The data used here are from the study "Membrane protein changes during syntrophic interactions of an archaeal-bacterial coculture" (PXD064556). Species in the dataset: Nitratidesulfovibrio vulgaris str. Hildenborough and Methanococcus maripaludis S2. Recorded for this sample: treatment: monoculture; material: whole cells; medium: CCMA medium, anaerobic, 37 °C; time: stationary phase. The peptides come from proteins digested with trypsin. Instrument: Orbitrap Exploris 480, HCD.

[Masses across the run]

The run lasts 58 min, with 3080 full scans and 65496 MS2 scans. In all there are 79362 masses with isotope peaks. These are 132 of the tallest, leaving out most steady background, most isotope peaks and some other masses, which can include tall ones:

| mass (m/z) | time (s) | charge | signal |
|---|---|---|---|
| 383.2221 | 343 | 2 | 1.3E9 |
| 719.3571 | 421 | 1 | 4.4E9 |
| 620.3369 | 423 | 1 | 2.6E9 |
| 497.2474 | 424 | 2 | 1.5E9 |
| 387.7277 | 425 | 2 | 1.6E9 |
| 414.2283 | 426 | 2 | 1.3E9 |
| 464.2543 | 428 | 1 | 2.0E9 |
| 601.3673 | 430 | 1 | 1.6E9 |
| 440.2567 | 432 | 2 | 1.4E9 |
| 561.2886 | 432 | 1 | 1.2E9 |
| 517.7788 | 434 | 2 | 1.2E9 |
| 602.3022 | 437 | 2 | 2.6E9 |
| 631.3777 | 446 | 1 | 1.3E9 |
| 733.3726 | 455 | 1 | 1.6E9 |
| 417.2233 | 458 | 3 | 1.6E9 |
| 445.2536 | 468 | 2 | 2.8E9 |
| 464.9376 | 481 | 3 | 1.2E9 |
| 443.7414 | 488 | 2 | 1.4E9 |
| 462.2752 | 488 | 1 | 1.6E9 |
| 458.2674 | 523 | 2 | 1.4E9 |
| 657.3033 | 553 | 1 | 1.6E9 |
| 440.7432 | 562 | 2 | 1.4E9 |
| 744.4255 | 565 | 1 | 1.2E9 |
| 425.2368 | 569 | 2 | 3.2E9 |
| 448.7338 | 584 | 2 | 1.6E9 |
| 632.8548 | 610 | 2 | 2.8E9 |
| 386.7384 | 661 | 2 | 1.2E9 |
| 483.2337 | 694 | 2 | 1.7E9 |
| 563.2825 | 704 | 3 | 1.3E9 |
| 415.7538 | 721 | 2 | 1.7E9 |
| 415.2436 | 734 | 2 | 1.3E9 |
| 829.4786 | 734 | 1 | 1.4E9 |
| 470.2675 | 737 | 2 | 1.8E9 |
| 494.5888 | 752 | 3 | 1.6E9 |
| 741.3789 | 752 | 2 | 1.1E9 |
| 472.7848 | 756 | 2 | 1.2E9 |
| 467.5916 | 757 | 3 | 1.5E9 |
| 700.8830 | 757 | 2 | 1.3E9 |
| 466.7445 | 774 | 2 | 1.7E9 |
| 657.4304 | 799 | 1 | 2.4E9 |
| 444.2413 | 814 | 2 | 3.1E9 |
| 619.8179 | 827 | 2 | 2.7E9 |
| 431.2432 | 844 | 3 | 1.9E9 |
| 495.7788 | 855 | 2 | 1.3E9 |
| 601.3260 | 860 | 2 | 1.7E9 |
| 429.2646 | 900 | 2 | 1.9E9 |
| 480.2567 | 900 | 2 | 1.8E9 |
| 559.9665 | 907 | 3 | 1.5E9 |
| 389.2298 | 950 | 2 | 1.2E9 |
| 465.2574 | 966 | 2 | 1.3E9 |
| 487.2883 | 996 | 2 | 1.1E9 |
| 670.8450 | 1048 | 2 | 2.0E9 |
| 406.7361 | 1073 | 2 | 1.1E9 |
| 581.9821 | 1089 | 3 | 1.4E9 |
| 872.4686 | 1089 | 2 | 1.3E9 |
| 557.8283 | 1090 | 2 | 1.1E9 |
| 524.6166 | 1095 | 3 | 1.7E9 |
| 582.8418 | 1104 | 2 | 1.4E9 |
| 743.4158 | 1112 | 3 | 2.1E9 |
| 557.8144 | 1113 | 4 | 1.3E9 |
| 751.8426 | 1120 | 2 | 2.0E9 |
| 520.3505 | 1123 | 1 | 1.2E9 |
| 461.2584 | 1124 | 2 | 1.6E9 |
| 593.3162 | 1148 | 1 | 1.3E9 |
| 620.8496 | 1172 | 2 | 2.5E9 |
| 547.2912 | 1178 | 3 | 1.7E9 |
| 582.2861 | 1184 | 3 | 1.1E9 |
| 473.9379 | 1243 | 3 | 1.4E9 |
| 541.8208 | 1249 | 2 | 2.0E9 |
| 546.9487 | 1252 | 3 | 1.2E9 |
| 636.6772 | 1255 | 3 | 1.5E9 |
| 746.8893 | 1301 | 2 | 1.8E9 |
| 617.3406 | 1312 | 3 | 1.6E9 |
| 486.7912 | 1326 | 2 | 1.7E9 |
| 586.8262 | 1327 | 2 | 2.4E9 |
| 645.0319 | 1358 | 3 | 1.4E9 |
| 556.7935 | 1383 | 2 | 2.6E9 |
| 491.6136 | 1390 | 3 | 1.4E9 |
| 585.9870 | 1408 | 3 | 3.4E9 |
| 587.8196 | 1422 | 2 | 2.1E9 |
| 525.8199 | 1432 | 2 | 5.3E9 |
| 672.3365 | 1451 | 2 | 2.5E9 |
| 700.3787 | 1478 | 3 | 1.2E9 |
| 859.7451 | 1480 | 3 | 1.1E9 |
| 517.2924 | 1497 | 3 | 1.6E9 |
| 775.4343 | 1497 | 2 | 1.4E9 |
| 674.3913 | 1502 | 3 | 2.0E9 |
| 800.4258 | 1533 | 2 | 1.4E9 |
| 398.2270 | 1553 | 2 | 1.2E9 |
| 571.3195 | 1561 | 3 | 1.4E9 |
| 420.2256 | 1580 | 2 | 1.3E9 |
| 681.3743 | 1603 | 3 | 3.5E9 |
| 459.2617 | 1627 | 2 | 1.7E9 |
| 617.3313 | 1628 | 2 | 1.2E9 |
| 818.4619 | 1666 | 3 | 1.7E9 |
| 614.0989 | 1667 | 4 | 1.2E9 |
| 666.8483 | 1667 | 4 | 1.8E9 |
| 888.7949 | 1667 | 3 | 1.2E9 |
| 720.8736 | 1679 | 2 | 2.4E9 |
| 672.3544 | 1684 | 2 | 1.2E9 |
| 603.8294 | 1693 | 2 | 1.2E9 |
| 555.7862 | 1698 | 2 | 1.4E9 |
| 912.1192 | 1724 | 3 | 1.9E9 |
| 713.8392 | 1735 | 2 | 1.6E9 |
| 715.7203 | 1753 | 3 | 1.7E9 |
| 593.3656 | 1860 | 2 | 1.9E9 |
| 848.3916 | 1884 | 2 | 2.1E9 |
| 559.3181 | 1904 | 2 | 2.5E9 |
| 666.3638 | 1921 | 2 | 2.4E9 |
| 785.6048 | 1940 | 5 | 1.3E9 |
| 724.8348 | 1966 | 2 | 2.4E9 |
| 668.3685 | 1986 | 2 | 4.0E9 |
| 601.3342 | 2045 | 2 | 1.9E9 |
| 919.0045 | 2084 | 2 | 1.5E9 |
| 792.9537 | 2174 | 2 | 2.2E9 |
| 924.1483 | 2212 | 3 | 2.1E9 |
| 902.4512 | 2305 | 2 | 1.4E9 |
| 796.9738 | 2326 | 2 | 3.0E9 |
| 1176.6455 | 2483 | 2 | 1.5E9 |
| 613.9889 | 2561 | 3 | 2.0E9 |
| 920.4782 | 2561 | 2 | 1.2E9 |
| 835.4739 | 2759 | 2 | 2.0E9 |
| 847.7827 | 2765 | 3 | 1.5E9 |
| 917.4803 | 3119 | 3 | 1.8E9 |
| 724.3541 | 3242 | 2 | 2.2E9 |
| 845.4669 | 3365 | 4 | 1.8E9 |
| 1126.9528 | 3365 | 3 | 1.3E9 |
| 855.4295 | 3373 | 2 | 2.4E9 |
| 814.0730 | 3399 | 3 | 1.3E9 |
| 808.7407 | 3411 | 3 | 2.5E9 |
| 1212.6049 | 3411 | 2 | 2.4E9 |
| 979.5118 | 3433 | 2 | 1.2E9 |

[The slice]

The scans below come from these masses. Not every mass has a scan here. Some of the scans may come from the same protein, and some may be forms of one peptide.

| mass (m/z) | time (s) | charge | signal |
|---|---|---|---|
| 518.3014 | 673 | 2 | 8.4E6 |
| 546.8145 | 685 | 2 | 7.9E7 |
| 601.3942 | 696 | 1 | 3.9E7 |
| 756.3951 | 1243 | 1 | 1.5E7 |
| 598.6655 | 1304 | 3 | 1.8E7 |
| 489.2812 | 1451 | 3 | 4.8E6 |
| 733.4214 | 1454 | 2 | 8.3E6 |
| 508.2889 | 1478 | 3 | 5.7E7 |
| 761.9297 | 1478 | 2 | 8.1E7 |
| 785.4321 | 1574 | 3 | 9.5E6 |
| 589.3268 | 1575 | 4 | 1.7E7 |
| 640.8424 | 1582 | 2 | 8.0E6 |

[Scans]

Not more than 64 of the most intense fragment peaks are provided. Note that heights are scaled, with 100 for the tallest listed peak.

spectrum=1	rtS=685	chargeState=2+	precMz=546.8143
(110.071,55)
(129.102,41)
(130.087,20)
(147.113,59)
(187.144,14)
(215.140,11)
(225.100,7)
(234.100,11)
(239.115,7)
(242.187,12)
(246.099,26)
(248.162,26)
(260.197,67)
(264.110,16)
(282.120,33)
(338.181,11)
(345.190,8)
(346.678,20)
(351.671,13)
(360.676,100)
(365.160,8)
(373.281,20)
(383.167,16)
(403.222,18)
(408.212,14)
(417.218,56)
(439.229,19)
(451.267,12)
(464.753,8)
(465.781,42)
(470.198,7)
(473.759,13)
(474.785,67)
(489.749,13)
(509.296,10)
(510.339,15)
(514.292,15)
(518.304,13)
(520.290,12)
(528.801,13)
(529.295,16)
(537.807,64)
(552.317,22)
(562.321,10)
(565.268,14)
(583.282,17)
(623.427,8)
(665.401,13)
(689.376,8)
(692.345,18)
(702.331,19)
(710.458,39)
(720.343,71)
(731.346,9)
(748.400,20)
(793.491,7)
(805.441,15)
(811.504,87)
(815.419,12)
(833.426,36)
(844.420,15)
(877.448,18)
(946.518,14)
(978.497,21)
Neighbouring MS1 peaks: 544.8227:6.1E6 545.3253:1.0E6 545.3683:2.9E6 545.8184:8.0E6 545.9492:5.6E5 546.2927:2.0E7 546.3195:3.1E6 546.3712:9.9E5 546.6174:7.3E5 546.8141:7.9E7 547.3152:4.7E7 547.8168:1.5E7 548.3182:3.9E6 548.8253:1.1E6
Explained peaks: 147.11 is y1 +K, 260.20 is y2 +L, 373.28 is y3 +I, 510.34 is y4 +H, 623.43 is y5 +L, 710.46 is y6 +S, 811.50 is y7 +T, 474.79 is y8++ +H, 518.30 is y9++ +S, 282.12 is b3 +GSH, 383.17 is b4 +T, 470.20 is b5 +S, 583.28 is b6 +L, 720.34 is b7 +H, 360.68 is b7++, 833.43 is b8 +I, 417.22 is b8++, 946.52 is b9 +L, 473.76 is b9++, 129.10 is y1-H2O, 130.09 is y1-NH3, 242.19 is y2-H2O, 793.49 is y7-H2O, 465.78 is y8-H2O++, 509.30 is y9-H2O++, 264.11 is b3-H2O, 365.16 is b4-H2O, 565.27 is b6-H2O, 702.33 is b7-H2O, 351.67 is b7-H2O++, 815.42 is b8-H2O, 408.21 is b8-H2O++, 464.75 is b9-H2O++, 692.35 is a7, 537.81 is p-H2O++, 225.10 is internal-SH, 239.12 is internal-HT, 338.18 is internal-SLH, 439.23 is internal-HTSL, 451.27 is internal-SLHI, 110.07 is Imm-H
Best match: GSHTSLHILK 0.99
Protein: 5-formaminoimidazole-4-carboxamide-1-(beta)-D-ribofuranosyl 5'-monophosphate synthetase (purP, Q6LXH8)

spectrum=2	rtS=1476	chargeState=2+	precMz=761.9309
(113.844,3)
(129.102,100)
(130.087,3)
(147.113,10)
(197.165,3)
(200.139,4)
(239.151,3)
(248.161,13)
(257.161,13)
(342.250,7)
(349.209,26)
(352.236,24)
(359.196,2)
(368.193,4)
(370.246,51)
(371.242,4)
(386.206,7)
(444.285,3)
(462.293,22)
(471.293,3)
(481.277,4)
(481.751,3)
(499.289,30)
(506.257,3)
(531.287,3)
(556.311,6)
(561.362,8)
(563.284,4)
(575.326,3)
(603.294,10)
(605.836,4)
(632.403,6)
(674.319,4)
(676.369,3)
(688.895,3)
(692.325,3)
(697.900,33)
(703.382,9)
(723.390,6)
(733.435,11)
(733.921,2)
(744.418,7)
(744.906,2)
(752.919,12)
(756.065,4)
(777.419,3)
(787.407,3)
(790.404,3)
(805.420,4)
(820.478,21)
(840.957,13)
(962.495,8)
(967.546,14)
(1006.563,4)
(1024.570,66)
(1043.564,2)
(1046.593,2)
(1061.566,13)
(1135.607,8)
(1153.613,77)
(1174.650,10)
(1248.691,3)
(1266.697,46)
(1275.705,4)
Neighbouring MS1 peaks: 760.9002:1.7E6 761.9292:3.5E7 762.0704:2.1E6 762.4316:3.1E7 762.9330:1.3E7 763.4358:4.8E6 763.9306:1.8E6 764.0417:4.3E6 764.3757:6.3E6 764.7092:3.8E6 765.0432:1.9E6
Explained peaks: 147.11 is y1 +K, 248.16 is y2 +T, 349.21 is y3 +T, 462.29 is y4 +I, 561.36 is y5 +V, 632.40 is y6 +A, 820.48 is y8 +ST, 967.55 is y9 +F, 1024.57 is y10 +G, 1153.61 is y11 +E, 1266.70 is y12 +L, 697.90 is y13++ +K, 257.16 is b3 +GAK, 370.25 is b4 +L, 499.29 is b5 +E, 556.31 is b6 +G, 703.38 is b7 +F, 790.40 is b8 +S, 962.50 is b10 +TA, 481.75 is b10++, 1061.57 is b11 +V, 531.29 is b11++, 1174.65 is b12 +I, 1275.71 is b13 +T, 129.10 is y1-H2O, 130.09 is y1-NH3, 444.29 is y4-H2O, 1006.56 is y10-H2O, 1135.61 is y11-H2O, 1248.69 is y12-H2O, 688.90 is y13-H2O++, 239.15 is b3-H2O, 352.24 is b4-H2O, 481.28 is b5-H2O, 1043.56 is b11-H2O, 342.25 is a4, 471.29 is a5, 752.92 is p-H2O++, 200.14 is internal-AK, 359.20 is internal-STAV
Best match: GAKLEGFSTAVITTK 0.99
Protein: 5-formaminoimidazole-4-carboxamide-1-(beta)-D-ribofuranosyl 5'-monophosphate synthetase (purP, Q6LXH8)

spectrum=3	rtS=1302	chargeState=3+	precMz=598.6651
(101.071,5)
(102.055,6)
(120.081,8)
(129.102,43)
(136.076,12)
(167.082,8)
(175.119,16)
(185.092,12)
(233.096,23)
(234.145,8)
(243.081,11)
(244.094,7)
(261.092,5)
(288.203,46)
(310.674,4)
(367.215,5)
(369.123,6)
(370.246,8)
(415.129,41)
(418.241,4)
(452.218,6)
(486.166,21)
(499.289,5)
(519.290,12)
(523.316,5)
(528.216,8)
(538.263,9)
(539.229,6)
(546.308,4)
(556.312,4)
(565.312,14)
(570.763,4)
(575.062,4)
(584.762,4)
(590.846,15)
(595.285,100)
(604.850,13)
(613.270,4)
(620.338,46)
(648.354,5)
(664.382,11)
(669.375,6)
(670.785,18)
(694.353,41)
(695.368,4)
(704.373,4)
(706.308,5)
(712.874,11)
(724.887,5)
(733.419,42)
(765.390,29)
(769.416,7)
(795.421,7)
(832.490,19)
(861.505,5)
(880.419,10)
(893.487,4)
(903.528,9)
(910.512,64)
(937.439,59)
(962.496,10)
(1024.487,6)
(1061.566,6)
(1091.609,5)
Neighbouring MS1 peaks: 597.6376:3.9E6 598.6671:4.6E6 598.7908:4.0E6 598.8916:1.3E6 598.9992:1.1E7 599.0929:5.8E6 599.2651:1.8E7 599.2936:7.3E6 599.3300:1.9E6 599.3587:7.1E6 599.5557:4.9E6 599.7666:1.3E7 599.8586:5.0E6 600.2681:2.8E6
Against scan 2, the neutral mass is about 271.13 Da heavier. Shared peaks include that scan's b4, b5, b6, b10 and b11. Shifted by that mass: scan 2's y1 to 418.24 (y3 here), y2 to 519.29 (y4 here), y3 to 620.34 (y5 here), y4 to 733.42 (y6 here), y5 to 832.49 (y7 here).
Explained peaks: 175.12 is y1 +R, 418.24 is y3 +KD, 519.29 is y4 +T, 620.34 is y5 +T, 310.67 is y5++, 733.42 is y6 +I, 367.22 is y6++, 832.49 is y7 +V, 903.53 is y8 +A, 1091.61 is y10 +ST, 546.31 is y10++, 648.35 is y12++ +GF, 712.87 is y13++ +E, 769.42 is y14++ +L, 370.25 is b4, 499.29 is b5 +E, 556.31 is b6 +G, 962.50 is b10, 1061.57 is b11 +V, 120.08 is b3-H2O++, 101.07 is a2, 102.06 is Imm-E
Best match: GAKLEGFSTAVITTKDR 0.99
Protein: 5-formaminoimidazole-4-carboxamide-1-(beta)-D-ribofuranosyl 5'-monophosphate synthetase (purP, Q6LXH8)

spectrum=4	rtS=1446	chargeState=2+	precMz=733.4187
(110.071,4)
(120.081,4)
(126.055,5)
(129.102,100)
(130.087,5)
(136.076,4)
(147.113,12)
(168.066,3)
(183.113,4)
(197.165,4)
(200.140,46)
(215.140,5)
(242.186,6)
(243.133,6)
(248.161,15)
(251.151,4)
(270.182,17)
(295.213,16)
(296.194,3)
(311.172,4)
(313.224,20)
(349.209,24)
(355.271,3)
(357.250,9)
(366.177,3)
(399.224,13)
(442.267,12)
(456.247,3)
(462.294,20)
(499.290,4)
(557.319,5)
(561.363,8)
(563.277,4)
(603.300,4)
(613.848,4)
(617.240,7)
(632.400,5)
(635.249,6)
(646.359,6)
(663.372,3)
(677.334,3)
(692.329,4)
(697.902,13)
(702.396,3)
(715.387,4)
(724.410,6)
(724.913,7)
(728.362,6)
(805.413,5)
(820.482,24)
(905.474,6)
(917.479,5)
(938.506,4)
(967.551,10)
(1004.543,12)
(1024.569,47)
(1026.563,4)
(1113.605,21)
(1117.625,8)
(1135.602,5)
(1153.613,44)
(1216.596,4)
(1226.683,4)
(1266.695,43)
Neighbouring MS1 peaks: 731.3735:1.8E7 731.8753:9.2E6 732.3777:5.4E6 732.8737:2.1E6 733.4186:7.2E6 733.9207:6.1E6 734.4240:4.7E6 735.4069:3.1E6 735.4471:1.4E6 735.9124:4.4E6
Compared with scan 2, this peptide measures about 57.02 Da lighter. The peaks in common include that scan's y5, y6, y8, y9, y10, y11, y12 and y13++. Moved by the same mass: that scan's b3 to 200.14 (b2 here), b4 to 313.22 (b3 here), b5 to 442.27 (b4 here), b6 to 499.29 (b5 here), b7 to 646.36 (b6 here).
Explained peaks: 147.11 is y1 +K, 248.16 is y2 +T, 349.21 is y3 +T, 462.29 is y4 +I, 561.36 is y5 +V, 632.40 is y6 +A, 820.48 is y8 +ST, 967.55 is y9 +F, 1024.57 is y10 +G, 1153.61 is y11 +E, 1266.70 is y12 +L, 697.90 is y13++ +K, 200.14 is b2 +AK, 313.22 is b3 +L, 442.27 is b4 +E, 499.29 is b5 +G, 646.36 is b6 +F, 905.47 is b9 +STA, 1004.54 is b10 +V, 1117.63 is b11 +I, 129.10 is y1-H2O, 130.09 is y1-NH3, 1135.60 is y11-H2O, 183.11 is b2-NH3, 295.21 is b3-H2O, 724.41 is p-H2O++, 215.14 is internal-IT, 242.19 is internal-KL, 243.13 is internal-LE, 120.08 is Imm-F, 724.91 is p-H2O++ isotope
Best match: AKLEGFSTAVITTK 0.99
Protein: 5-formaminoimidazole-4-carboxamide-1-(beta)-D-ribofuranosyl 5'-monophosphate synthetase (purP, Q6LXH8)

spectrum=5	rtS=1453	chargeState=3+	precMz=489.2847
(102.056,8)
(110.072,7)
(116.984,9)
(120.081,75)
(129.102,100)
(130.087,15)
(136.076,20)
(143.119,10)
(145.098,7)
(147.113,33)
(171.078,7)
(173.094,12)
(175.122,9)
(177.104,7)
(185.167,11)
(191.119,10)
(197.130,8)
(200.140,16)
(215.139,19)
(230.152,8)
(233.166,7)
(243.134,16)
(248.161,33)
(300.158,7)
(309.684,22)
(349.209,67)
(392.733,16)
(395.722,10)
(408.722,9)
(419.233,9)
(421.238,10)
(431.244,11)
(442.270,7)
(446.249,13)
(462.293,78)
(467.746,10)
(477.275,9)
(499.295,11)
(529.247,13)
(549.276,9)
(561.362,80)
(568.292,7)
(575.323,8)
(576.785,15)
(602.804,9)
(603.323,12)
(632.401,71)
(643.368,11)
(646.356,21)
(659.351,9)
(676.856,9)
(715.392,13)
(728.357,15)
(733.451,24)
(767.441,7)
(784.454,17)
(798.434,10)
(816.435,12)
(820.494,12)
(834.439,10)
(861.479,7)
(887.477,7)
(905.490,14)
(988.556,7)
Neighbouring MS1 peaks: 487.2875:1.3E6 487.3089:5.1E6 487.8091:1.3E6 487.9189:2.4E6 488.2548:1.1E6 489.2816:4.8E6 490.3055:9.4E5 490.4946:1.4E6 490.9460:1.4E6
The same neutral mass as scan 4, at another charge and at about the same time. The peaks in common include that scan's b4, b6, y1, y2, y3, y4, y5 and y6.
Explained peaks: 147.11 is y1 +K, 248.16 is y2 +T, 349.21 is y3 +T, 462.29 is y4 +I, 561.36 is y5 +V, 632.40 is y6 +A, 733.45 is y7 +T, 200.14 is b2 +AK, 442.27 is b4 +LE, 646.36 is b6 +GF, 834.44 is b8 +ST, 129.10 is y1-H2O, 130.09 is y1-NH3, 230.15 is y2-H2O, 816.44 is b8-H2O, 408.72 is b8-H2O++, 145.10 is internal-TA-CO, 173.09 is internal-TA, 197.13 is internal-IT-H2O, 215.14 is internal-IT, 243.13 is internal-LE, 300.16 is internal-LEG, 102.06 is Imm-E, 120.08 is Imm-F
Best match: AKLEGFSTAVITTK 0.99
Protein: 5-formaminoimidazole-4-carboxamide-1-(beta)-D-ribofuranosyl 5'-monophosphate synthetase (purP, Q6LXH8)

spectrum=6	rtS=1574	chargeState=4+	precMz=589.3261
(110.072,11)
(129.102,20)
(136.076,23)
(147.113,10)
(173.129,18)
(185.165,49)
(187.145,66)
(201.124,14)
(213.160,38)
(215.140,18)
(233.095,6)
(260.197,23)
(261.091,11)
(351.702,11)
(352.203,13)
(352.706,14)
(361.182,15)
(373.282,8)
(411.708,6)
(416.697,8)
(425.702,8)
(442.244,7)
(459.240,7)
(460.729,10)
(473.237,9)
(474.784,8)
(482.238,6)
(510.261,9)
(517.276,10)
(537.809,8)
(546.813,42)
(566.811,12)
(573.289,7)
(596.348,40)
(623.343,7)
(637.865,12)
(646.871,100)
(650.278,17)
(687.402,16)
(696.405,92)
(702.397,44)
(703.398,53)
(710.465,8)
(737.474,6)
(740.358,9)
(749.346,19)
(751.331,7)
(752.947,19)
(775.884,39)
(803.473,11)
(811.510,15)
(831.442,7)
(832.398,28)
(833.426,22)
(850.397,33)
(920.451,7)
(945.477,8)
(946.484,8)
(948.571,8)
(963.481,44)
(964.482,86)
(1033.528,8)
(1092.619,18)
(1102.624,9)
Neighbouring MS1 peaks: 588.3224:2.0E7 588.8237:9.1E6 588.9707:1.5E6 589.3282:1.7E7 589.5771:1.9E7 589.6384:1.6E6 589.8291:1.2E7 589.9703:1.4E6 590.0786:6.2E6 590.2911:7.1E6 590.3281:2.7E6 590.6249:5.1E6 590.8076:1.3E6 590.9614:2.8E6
Relative to scan 1, this peptide measures about 1261.66 Da heavier. Recurring here: scan 1's y1, y2, y3, y7 and y8++.
Explained peaks: 147.11 is y1 +K, 260.20 is y2 +L, 373.28 is y3 +I, 187.15 is y3++, 811.51 is y7, 948.57 is y8 +H, 474.78 is y8++, 1092.62 is y10 +GS, 546.81 is y10++, 596.35 is y11++ +V, 646.87 is y12++ +T, 696.41 is y13++ +V, 752.95 is y14++ +I, 803.47 is y15++ +T, 650.28 is b5, 749.35 is b6 +V, 850.40 is b7 +T, 425.70 is b7++, 963.48 is b8 +I, 129.10 is y1-H2O, 537.81 is y10-H2O++, 637.87 is y12-H2O++, 687.40 is y13-H2O++, 261.09 is b2-NH3, 416.70 is b7-H2O++, 945.48 is b8-H2O, 473.24 is b8-H2O++, 173.13 is internal-VT-CO, 185.17 is internal-IV-CO, 201.12 is internal-VT, 213.16 is internal-IV, 215.14 is internal-TI, 110.07 is Imm-H, 136.08 is Imm-Y, 946.48 is b8-H2O isotope
Best match: YNKDEVTIVTVGSHTSLHILK 0.99
Protein: 5-formaminoimidazole-4-carboxamide-1-(beta)-D-ribofuranosyl 5'-monophosphate synthetase (purP, Q6LXH8)

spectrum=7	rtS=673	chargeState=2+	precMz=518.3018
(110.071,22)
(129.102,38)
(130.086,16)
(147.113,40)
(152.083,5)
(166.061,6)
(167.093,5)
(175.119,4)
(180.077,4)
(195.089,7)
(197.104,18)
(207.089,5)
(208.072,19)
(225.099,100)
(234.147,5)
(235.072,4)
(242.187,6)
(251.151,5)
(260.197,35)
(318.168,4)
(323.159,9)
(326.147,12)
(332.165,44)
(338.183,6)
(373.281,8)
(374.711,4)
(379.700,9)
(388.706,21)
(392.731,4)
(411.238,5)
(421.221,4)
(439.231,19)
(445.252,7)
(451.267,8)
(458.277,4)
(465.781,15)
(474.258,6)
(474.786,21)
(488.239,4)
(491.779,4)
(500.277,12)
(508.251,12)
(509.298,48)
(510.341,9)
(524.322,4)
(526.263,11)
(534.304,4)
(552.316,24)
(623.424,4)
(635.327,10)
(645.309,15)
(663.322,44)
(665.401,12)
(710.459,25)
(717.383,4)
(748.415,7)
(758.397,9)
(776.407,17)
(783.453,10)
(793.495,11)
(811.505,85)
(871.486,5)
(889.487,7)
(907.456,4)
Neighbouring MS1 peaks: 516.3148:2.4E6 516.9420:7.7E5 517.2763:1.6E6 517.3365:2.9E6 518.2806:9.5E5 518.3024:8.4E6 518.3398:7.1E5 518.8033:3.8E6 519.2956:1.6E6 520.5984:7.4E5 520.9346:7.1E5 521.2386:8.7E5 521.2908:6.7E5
Compared with scan 1, the neutral mass is about 57.03 Da lighter. Recurring here: scan 1's y1, y2, y3, y4, y5, y6, y7 and y8++. Shifted by that mass, divided by the ion's charge: that scan's b3 to 225.10 (b2 here), b4 to 326.15 (b3 here), b6 to 526.26 (b5 here), b7 to 663.32 (b6 here), b7++ to 332.17 (b6++ here).
Explained peaks: 147.11 is y1 +K, 260.20 is y2 +L, 373.28 is y3 +I, 510.34 is y4 +H, 623.42 is y5 +L, 710.46 is y6 +S, 811.51 is y7 +T, 474.79 is y8++ +H, 225.10 is b2 +SH, 326.15 is b3 +T, 526.26 is b5 +SL, 663.32 is b6 +H, 332.17 is b6++, 776.41 is b7 +I, 388.71 is b7++, 889.49 is b8 +L, 445.25 is b8++, 129.10 is y1-H2O, 130.09 is y1-NH3, 242.19 is y2-H2O, 793.50 is y7-H2O, 465.78 is y8-H2O++, 508.25 is b5-H2O, 645.31 is b6-H2O, 323.16 is b6-H2O++, 758.40 is b7-H2O, 379.70 is b7-H2O++, 871.49 is b8-H2O, 197.10 is a2, 635.33 is a6, 748.42 is a7, 509.30 is p-H2O++, 251.15 is internal-LH, 338.18 is internal-SLH, 439.23 is internal-HTSL, 451.27 is internal-SLHI, 110.07 is Imm-H
Best match: SHTSLHILK 0.99
Protein: 5-formaminoimidazole-4-carboxamide-1-(beta)-D-ribofuranosyl 5'-monophosphate synthetase (purP, Q6LXH8)

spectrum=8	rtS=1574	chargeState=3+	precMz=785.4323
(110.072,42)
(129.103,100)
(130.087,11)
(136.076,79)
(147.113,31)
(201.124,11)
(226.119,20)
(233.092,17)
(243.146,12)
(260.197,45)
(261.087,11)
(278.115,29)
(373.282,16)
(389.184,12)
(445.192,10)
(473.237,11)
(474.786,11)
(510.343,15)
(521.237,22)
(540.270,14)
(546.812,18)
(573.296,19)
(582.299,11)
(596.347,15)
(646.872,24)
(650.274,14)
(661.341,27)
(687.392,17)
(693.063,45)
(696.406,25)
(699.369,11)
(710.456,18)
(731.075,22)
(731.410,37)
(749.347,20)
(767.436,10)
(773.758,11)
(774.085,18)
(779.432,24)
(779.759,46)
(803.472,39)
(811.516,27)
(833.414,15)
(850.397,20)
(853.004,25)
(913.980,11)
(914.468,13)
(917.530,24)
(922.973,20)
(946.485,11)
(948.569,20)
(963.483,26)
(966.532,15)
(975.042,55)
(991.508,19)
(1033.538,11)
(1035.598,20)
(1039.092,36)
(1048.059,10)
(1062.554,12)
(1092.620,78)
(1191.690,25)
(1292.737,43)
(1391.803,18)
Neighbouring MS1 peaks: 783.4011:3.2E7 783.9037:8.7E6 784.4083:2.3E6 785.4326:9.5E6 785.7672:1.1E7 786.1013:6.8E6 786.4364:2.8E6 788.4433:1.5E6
Same neutral mass as scan 6, at another charge and at about the same time. Shared peaks include that scan's y8, y8++, y10, y10++, y11++, y12++, y13++ and y15++.
Explained peaks: 147.11 is y1 +K, 260.20 is y2 +L, 373.28 is y3 +I, 510.34 is y4 +H, 710.46 is y6 +SL, 811.52 is y7 +T, 948.57 is y8 +H, 474.79 is y8++, 1035.60 is y9 +S, 1092.62 is y10 +G, 546.81 is y10++, 1191.69 is y11 +V, 596.35 is y11++, 1292.74 is y12 +T, 646.87 is y12++, 1391.80 is y13 +V, 696.41 is y13++, 803.47 is y15++ +TI, 853.00 is y16++ +V, 917.53 is y17++ +E, 975.04 is y18++ +D, 1039.09 is y19++ +K, 693.06 is y19+++, 731.08 is y20+++ +N, 278.12 is b2 +YN, 521.24 is b4 +KD, 650.27 is b5 +E, 749.35 is b6 +V, 850.40 is b7 +T, 963.48 is b8 +I, 1062.55 is b9 +V, 582.30 is b10++ +T, 922.97 is b17++, 991.51 is b18++ +H, 1048.06 is b19++ +I, 129.10 is y1-H2O, 130.09 is y1-NH3, 687.39 is y13-H2O++, 966.53 is y18-NH3++, 261.09 is b2-NH3, 389.18 is b3-NH3, 473.24 is b8-H2O++, 573.30 is b10-H2O++, 913.98 is b17-H2O++, 914.47 is b17-NH3++, 779.43 is p-H2O+++, 779.76 is p-NH3+++, 201.12 is internal-VT, 243.15 is internal-NK, 445.19 is internal-DEVT, 110.07 is Imm-H, 136.08 is Imm-Y, 731.41 is y20+++ isotope
Best match: YNKDEVTIVTVGSHTSLHILK 0.99
Protein: 5-formaminoimidazole-4-carboxamide-1-(beta)-D-ribofuranosyl 5'-monophosphate synthetase (purP, Q6LXH8)

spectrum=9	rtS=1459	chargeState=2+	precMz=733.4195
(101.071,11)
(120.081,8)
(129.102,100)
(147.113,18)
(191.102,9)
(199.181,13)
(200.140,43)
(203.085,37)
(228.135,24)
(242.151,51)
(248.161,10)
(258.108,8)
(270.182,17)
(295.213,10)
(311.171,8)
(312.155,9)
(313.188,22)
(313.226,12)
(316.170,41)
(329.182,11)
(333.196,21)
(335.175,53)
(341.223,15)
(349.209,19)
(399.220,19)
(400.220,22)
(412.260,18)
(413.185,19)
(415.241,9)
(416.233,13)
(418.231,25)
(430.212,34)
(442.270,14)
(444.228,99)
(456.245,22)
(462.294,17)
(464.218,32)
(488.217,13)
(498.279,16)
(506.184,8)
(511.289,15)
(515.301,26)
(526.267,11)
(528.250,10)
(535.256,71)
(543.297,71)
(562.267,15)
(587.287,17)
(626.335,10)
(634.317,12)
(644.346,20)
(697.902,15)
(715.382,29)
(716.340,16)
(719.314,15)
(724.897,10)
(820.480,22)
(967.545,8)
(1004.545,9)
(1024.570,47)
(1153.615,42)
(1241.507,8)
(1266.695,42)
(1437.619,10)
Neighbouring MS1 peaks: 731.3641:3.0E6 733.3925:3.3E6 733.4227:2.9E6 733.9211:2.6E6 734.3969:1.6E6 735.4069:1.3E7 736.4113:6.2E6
Same precursor as scan 4 and at about the same time. The peaks in common include scan 4's y3, y4, y8, y9, y10, y11, y12 and y13++.
Explained peaks: 147.11 is y1 +K, 248.16 is y2 +T, 349.21 is y3 +T, 462.29 is y4 +I, 820.48 is y8, 967.55 is y9 +F, 1024.57 is y10 +G, 1153.62 is y11 +E, 1266.70 is y12 +L, 697.90 is y13++ +K, 200.14 is b2 +AK, 313.23 is b3 +L, 442.27 is b4 +E, 1004.55 is b10, 129.10 is y1-H2O, 295.21 is b3-H2O, 715.38 is b7-H2O, 120.08 is Imm-F
Best match: AKLEGFSTAVITTK 0.99
Protein: 5-formaminoimidazole-4-carboxamide-1-(beta)-D-ribofuranosyl 5'-monophosphate synthetase (purP, Q6LXH8)

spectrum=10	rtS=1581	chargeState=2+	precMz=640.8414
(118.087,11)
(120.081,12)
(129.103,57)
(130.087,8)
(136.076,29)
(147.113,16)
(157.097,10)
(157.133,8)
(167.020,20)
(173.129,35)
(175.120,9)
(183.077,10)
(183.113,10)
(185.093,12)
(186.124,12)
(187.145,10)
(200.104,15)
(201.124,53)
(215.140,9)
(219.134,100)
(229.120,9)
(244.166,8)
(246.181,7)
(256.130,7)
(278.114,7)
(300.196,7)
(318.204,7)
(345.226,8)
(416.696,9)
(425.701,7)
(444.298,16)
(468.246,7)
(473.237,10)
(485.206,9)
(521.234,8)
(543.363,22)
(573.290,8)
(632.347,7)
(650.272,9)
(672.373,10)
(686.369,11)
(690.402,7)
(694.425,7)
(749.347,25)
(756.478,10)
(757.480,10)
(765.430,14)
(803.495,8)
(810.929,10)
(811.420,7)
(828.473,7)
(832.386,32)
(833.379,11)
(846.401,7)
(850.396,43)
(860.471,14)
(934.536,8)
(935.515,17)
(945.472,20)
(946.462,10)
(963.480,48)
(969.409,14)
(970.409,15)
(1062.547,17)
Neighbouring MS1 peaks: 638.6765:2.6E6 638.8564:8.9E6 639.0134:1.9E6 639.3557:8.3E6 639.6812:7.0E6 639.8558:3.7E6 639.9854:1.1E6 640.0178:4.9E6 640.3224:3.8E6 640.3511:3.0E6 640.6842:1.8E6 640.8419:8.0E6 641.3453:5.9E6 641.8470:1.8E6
Compared with scan 8, the neutral mass is about 1073.61 Da lighter. Recurring here: that scan's b2, b4, b6, b7, b8 and b9. Moved by the same mass: scan 8's y11 to 118.09 (y1 here), y12 to 219.13 (y2 here), y13 to 318.20 (y3 here).
Explained peaks: 118.09 is y1 +V, 219.13 is y2 +T, 318.20 is y3 +V, 278.11 is b2 +YN, 521.23 is b4 +KD, 749.35 is b6 +EV, 850.40 is b7 +T, 425.70 is b7++, 963.48 is b8 +I, 1062.55 is b9 +V, 201.12 is y2-H2O, 300.20 is y3-H2O, 832.39 is b7-H2O, 416.70 is b7-H2O++, 945.47 is b8-H2O, 946.46 is b8-NH3, 473.24 is b8-H2O++, 187.15 is internal-TI-CO, 215.14 is internal-TI, 229.12 is internal-EV, 136.08 is Imm-Y
Best match: YNKDEVTIVTV 0.99
Protein: 5-formaminoimidazole-4-carboxamide-1-(beta)-D-ribofuranosyl 5'-monophosphate synthetase (purP, Q6LXH8)

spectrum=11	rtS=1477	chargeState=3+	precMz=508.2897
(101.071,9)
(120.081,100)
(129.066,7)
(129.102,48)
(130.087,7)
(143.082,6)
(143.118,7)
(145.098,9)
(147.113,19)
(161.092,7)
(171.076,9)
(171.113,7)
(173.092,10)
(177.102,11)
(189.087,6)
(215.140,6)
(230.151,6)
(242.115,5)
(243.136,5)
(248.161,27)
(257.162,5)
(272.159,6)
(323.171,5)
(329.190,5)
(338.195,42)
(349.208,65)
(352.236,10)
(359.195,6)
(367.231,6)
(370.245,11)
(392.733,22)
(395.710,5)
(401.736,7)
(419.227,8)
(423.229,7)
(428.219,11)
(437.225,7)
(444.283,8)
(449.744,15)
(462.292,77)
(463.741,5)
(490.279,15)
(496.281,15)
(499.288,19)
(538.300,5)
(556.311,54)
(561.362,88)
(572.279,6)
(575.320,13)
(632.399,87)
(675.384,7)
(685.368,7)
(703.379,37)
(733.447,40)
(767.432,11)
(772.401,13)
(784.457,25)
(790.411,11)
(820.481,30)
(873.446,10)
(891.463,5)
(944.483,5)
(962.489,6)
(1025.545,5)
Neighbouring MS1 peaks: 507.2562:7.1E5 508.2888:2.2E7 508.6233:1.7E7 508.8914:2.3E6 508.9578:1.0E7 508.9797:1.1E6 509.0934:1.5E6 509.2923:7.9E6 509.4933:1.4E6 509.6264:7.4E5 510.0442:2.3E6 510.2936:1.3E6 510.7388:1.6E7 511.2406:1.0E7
The same neutral mass as scan 2, in a different charge state and at about the same time. Recurring here: scan 2's b10, y1, y2, y3, y4, y5, y6 and y8.
Explained peaks: 147.11 is y1 +K, 248.16 is y2 +T, 349.21 is y3 +T, 462.29 is y4 +I, 561.36 is y5 +V, 632.40 is y6 +A, 733.45 is y7 +T, 367.23 is y7++, 820.48 is y8 +S, 129.07 is b2 +GA, 257.16 is b3 +K, 370.25 is b4 +L, 499.29 is b5 +E, 556.31 is b6 +G, 703.38 is b7 +F, 790.41 is b8 +S, 395.71 is b8++, 891.46 is b9 +T, 962.49 is b10 +A, 129.10 is y1-H2O, 130.09 is y1-NH3, 230.15 is y2-H2O, 444.28 is y4-H2O, 401.74 is y8-H2O++, 120.08 is b3-H2O++, 352.24 is b4-H2O, 538.30 is b6-H2O, 685.37 is b7-H2O, 772.40 is b8-H2O, 873.45 is b9-H2O, 437.23 is b9-H2O++, 944.48 is b10-H2O, 101.07 is a2, 675.38 is a7, 143.12 is internal-AV-CO, 145.10 is internal-TA-CO, 161.09 is internal-ST-CO, 171.08 is internal-ST-H2O, 171.11 is internal-AV, 173.09 is internal-TA, 189.09 is internal-ST, 215.14 is internal-IT, 243.14 is internal-LE, 272.16 is internal-TAV, 359.20 is internal-STAV
Best match: GAKLEGFSTAVITTK 0.99
Protein: 5-formaminoimidazole-4-carboxamide-1-(beta)-D-ribofuranosyl 5'-monophosphate synthetase (purP, Q6LXH8)

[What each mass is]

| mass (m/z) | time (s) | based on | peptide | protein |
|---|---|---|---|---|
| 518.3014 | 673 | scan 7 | SHTSLHILK | purP |
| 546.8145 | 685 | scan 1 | GSHTSLHILK | purP |
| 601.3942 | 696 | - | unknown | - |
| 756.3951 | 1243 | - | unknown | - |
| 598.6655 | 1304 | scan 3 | GAKLEGFSTAVITTKDR | purP |
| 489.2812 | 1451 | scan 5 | AKLEGFSTAVITTK | purP |
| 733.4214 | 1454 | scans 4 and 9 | AKLEGFSTAVITTK | purP |
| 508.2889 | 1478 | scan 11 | GAKLEGFSTAVITTK | purP |
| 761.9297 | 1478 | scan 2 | GAKLEGFSTAVITTK | purP |
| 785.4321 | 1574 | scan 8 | YNKDEVTIVTVGSHTSLHILK | purP |
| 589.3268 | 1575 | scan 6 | YNKDEVTIVTVGSHTSLHILK | purP |
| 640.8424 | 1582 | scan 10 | YNKDEVTIVTV | purP |

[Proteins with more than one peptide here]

- Scans 1, 2, 3, 4, 5, 6, 7, 8, 9, 10 and 11: 7 peptides of 5-formaminoimidazole-4-carboxamide-1-(beta)-D-ribofuranosyl 5'-monophosphate synthetase (purP, Q6LXH8). These scans cover residues 14-51 of its 361 residues.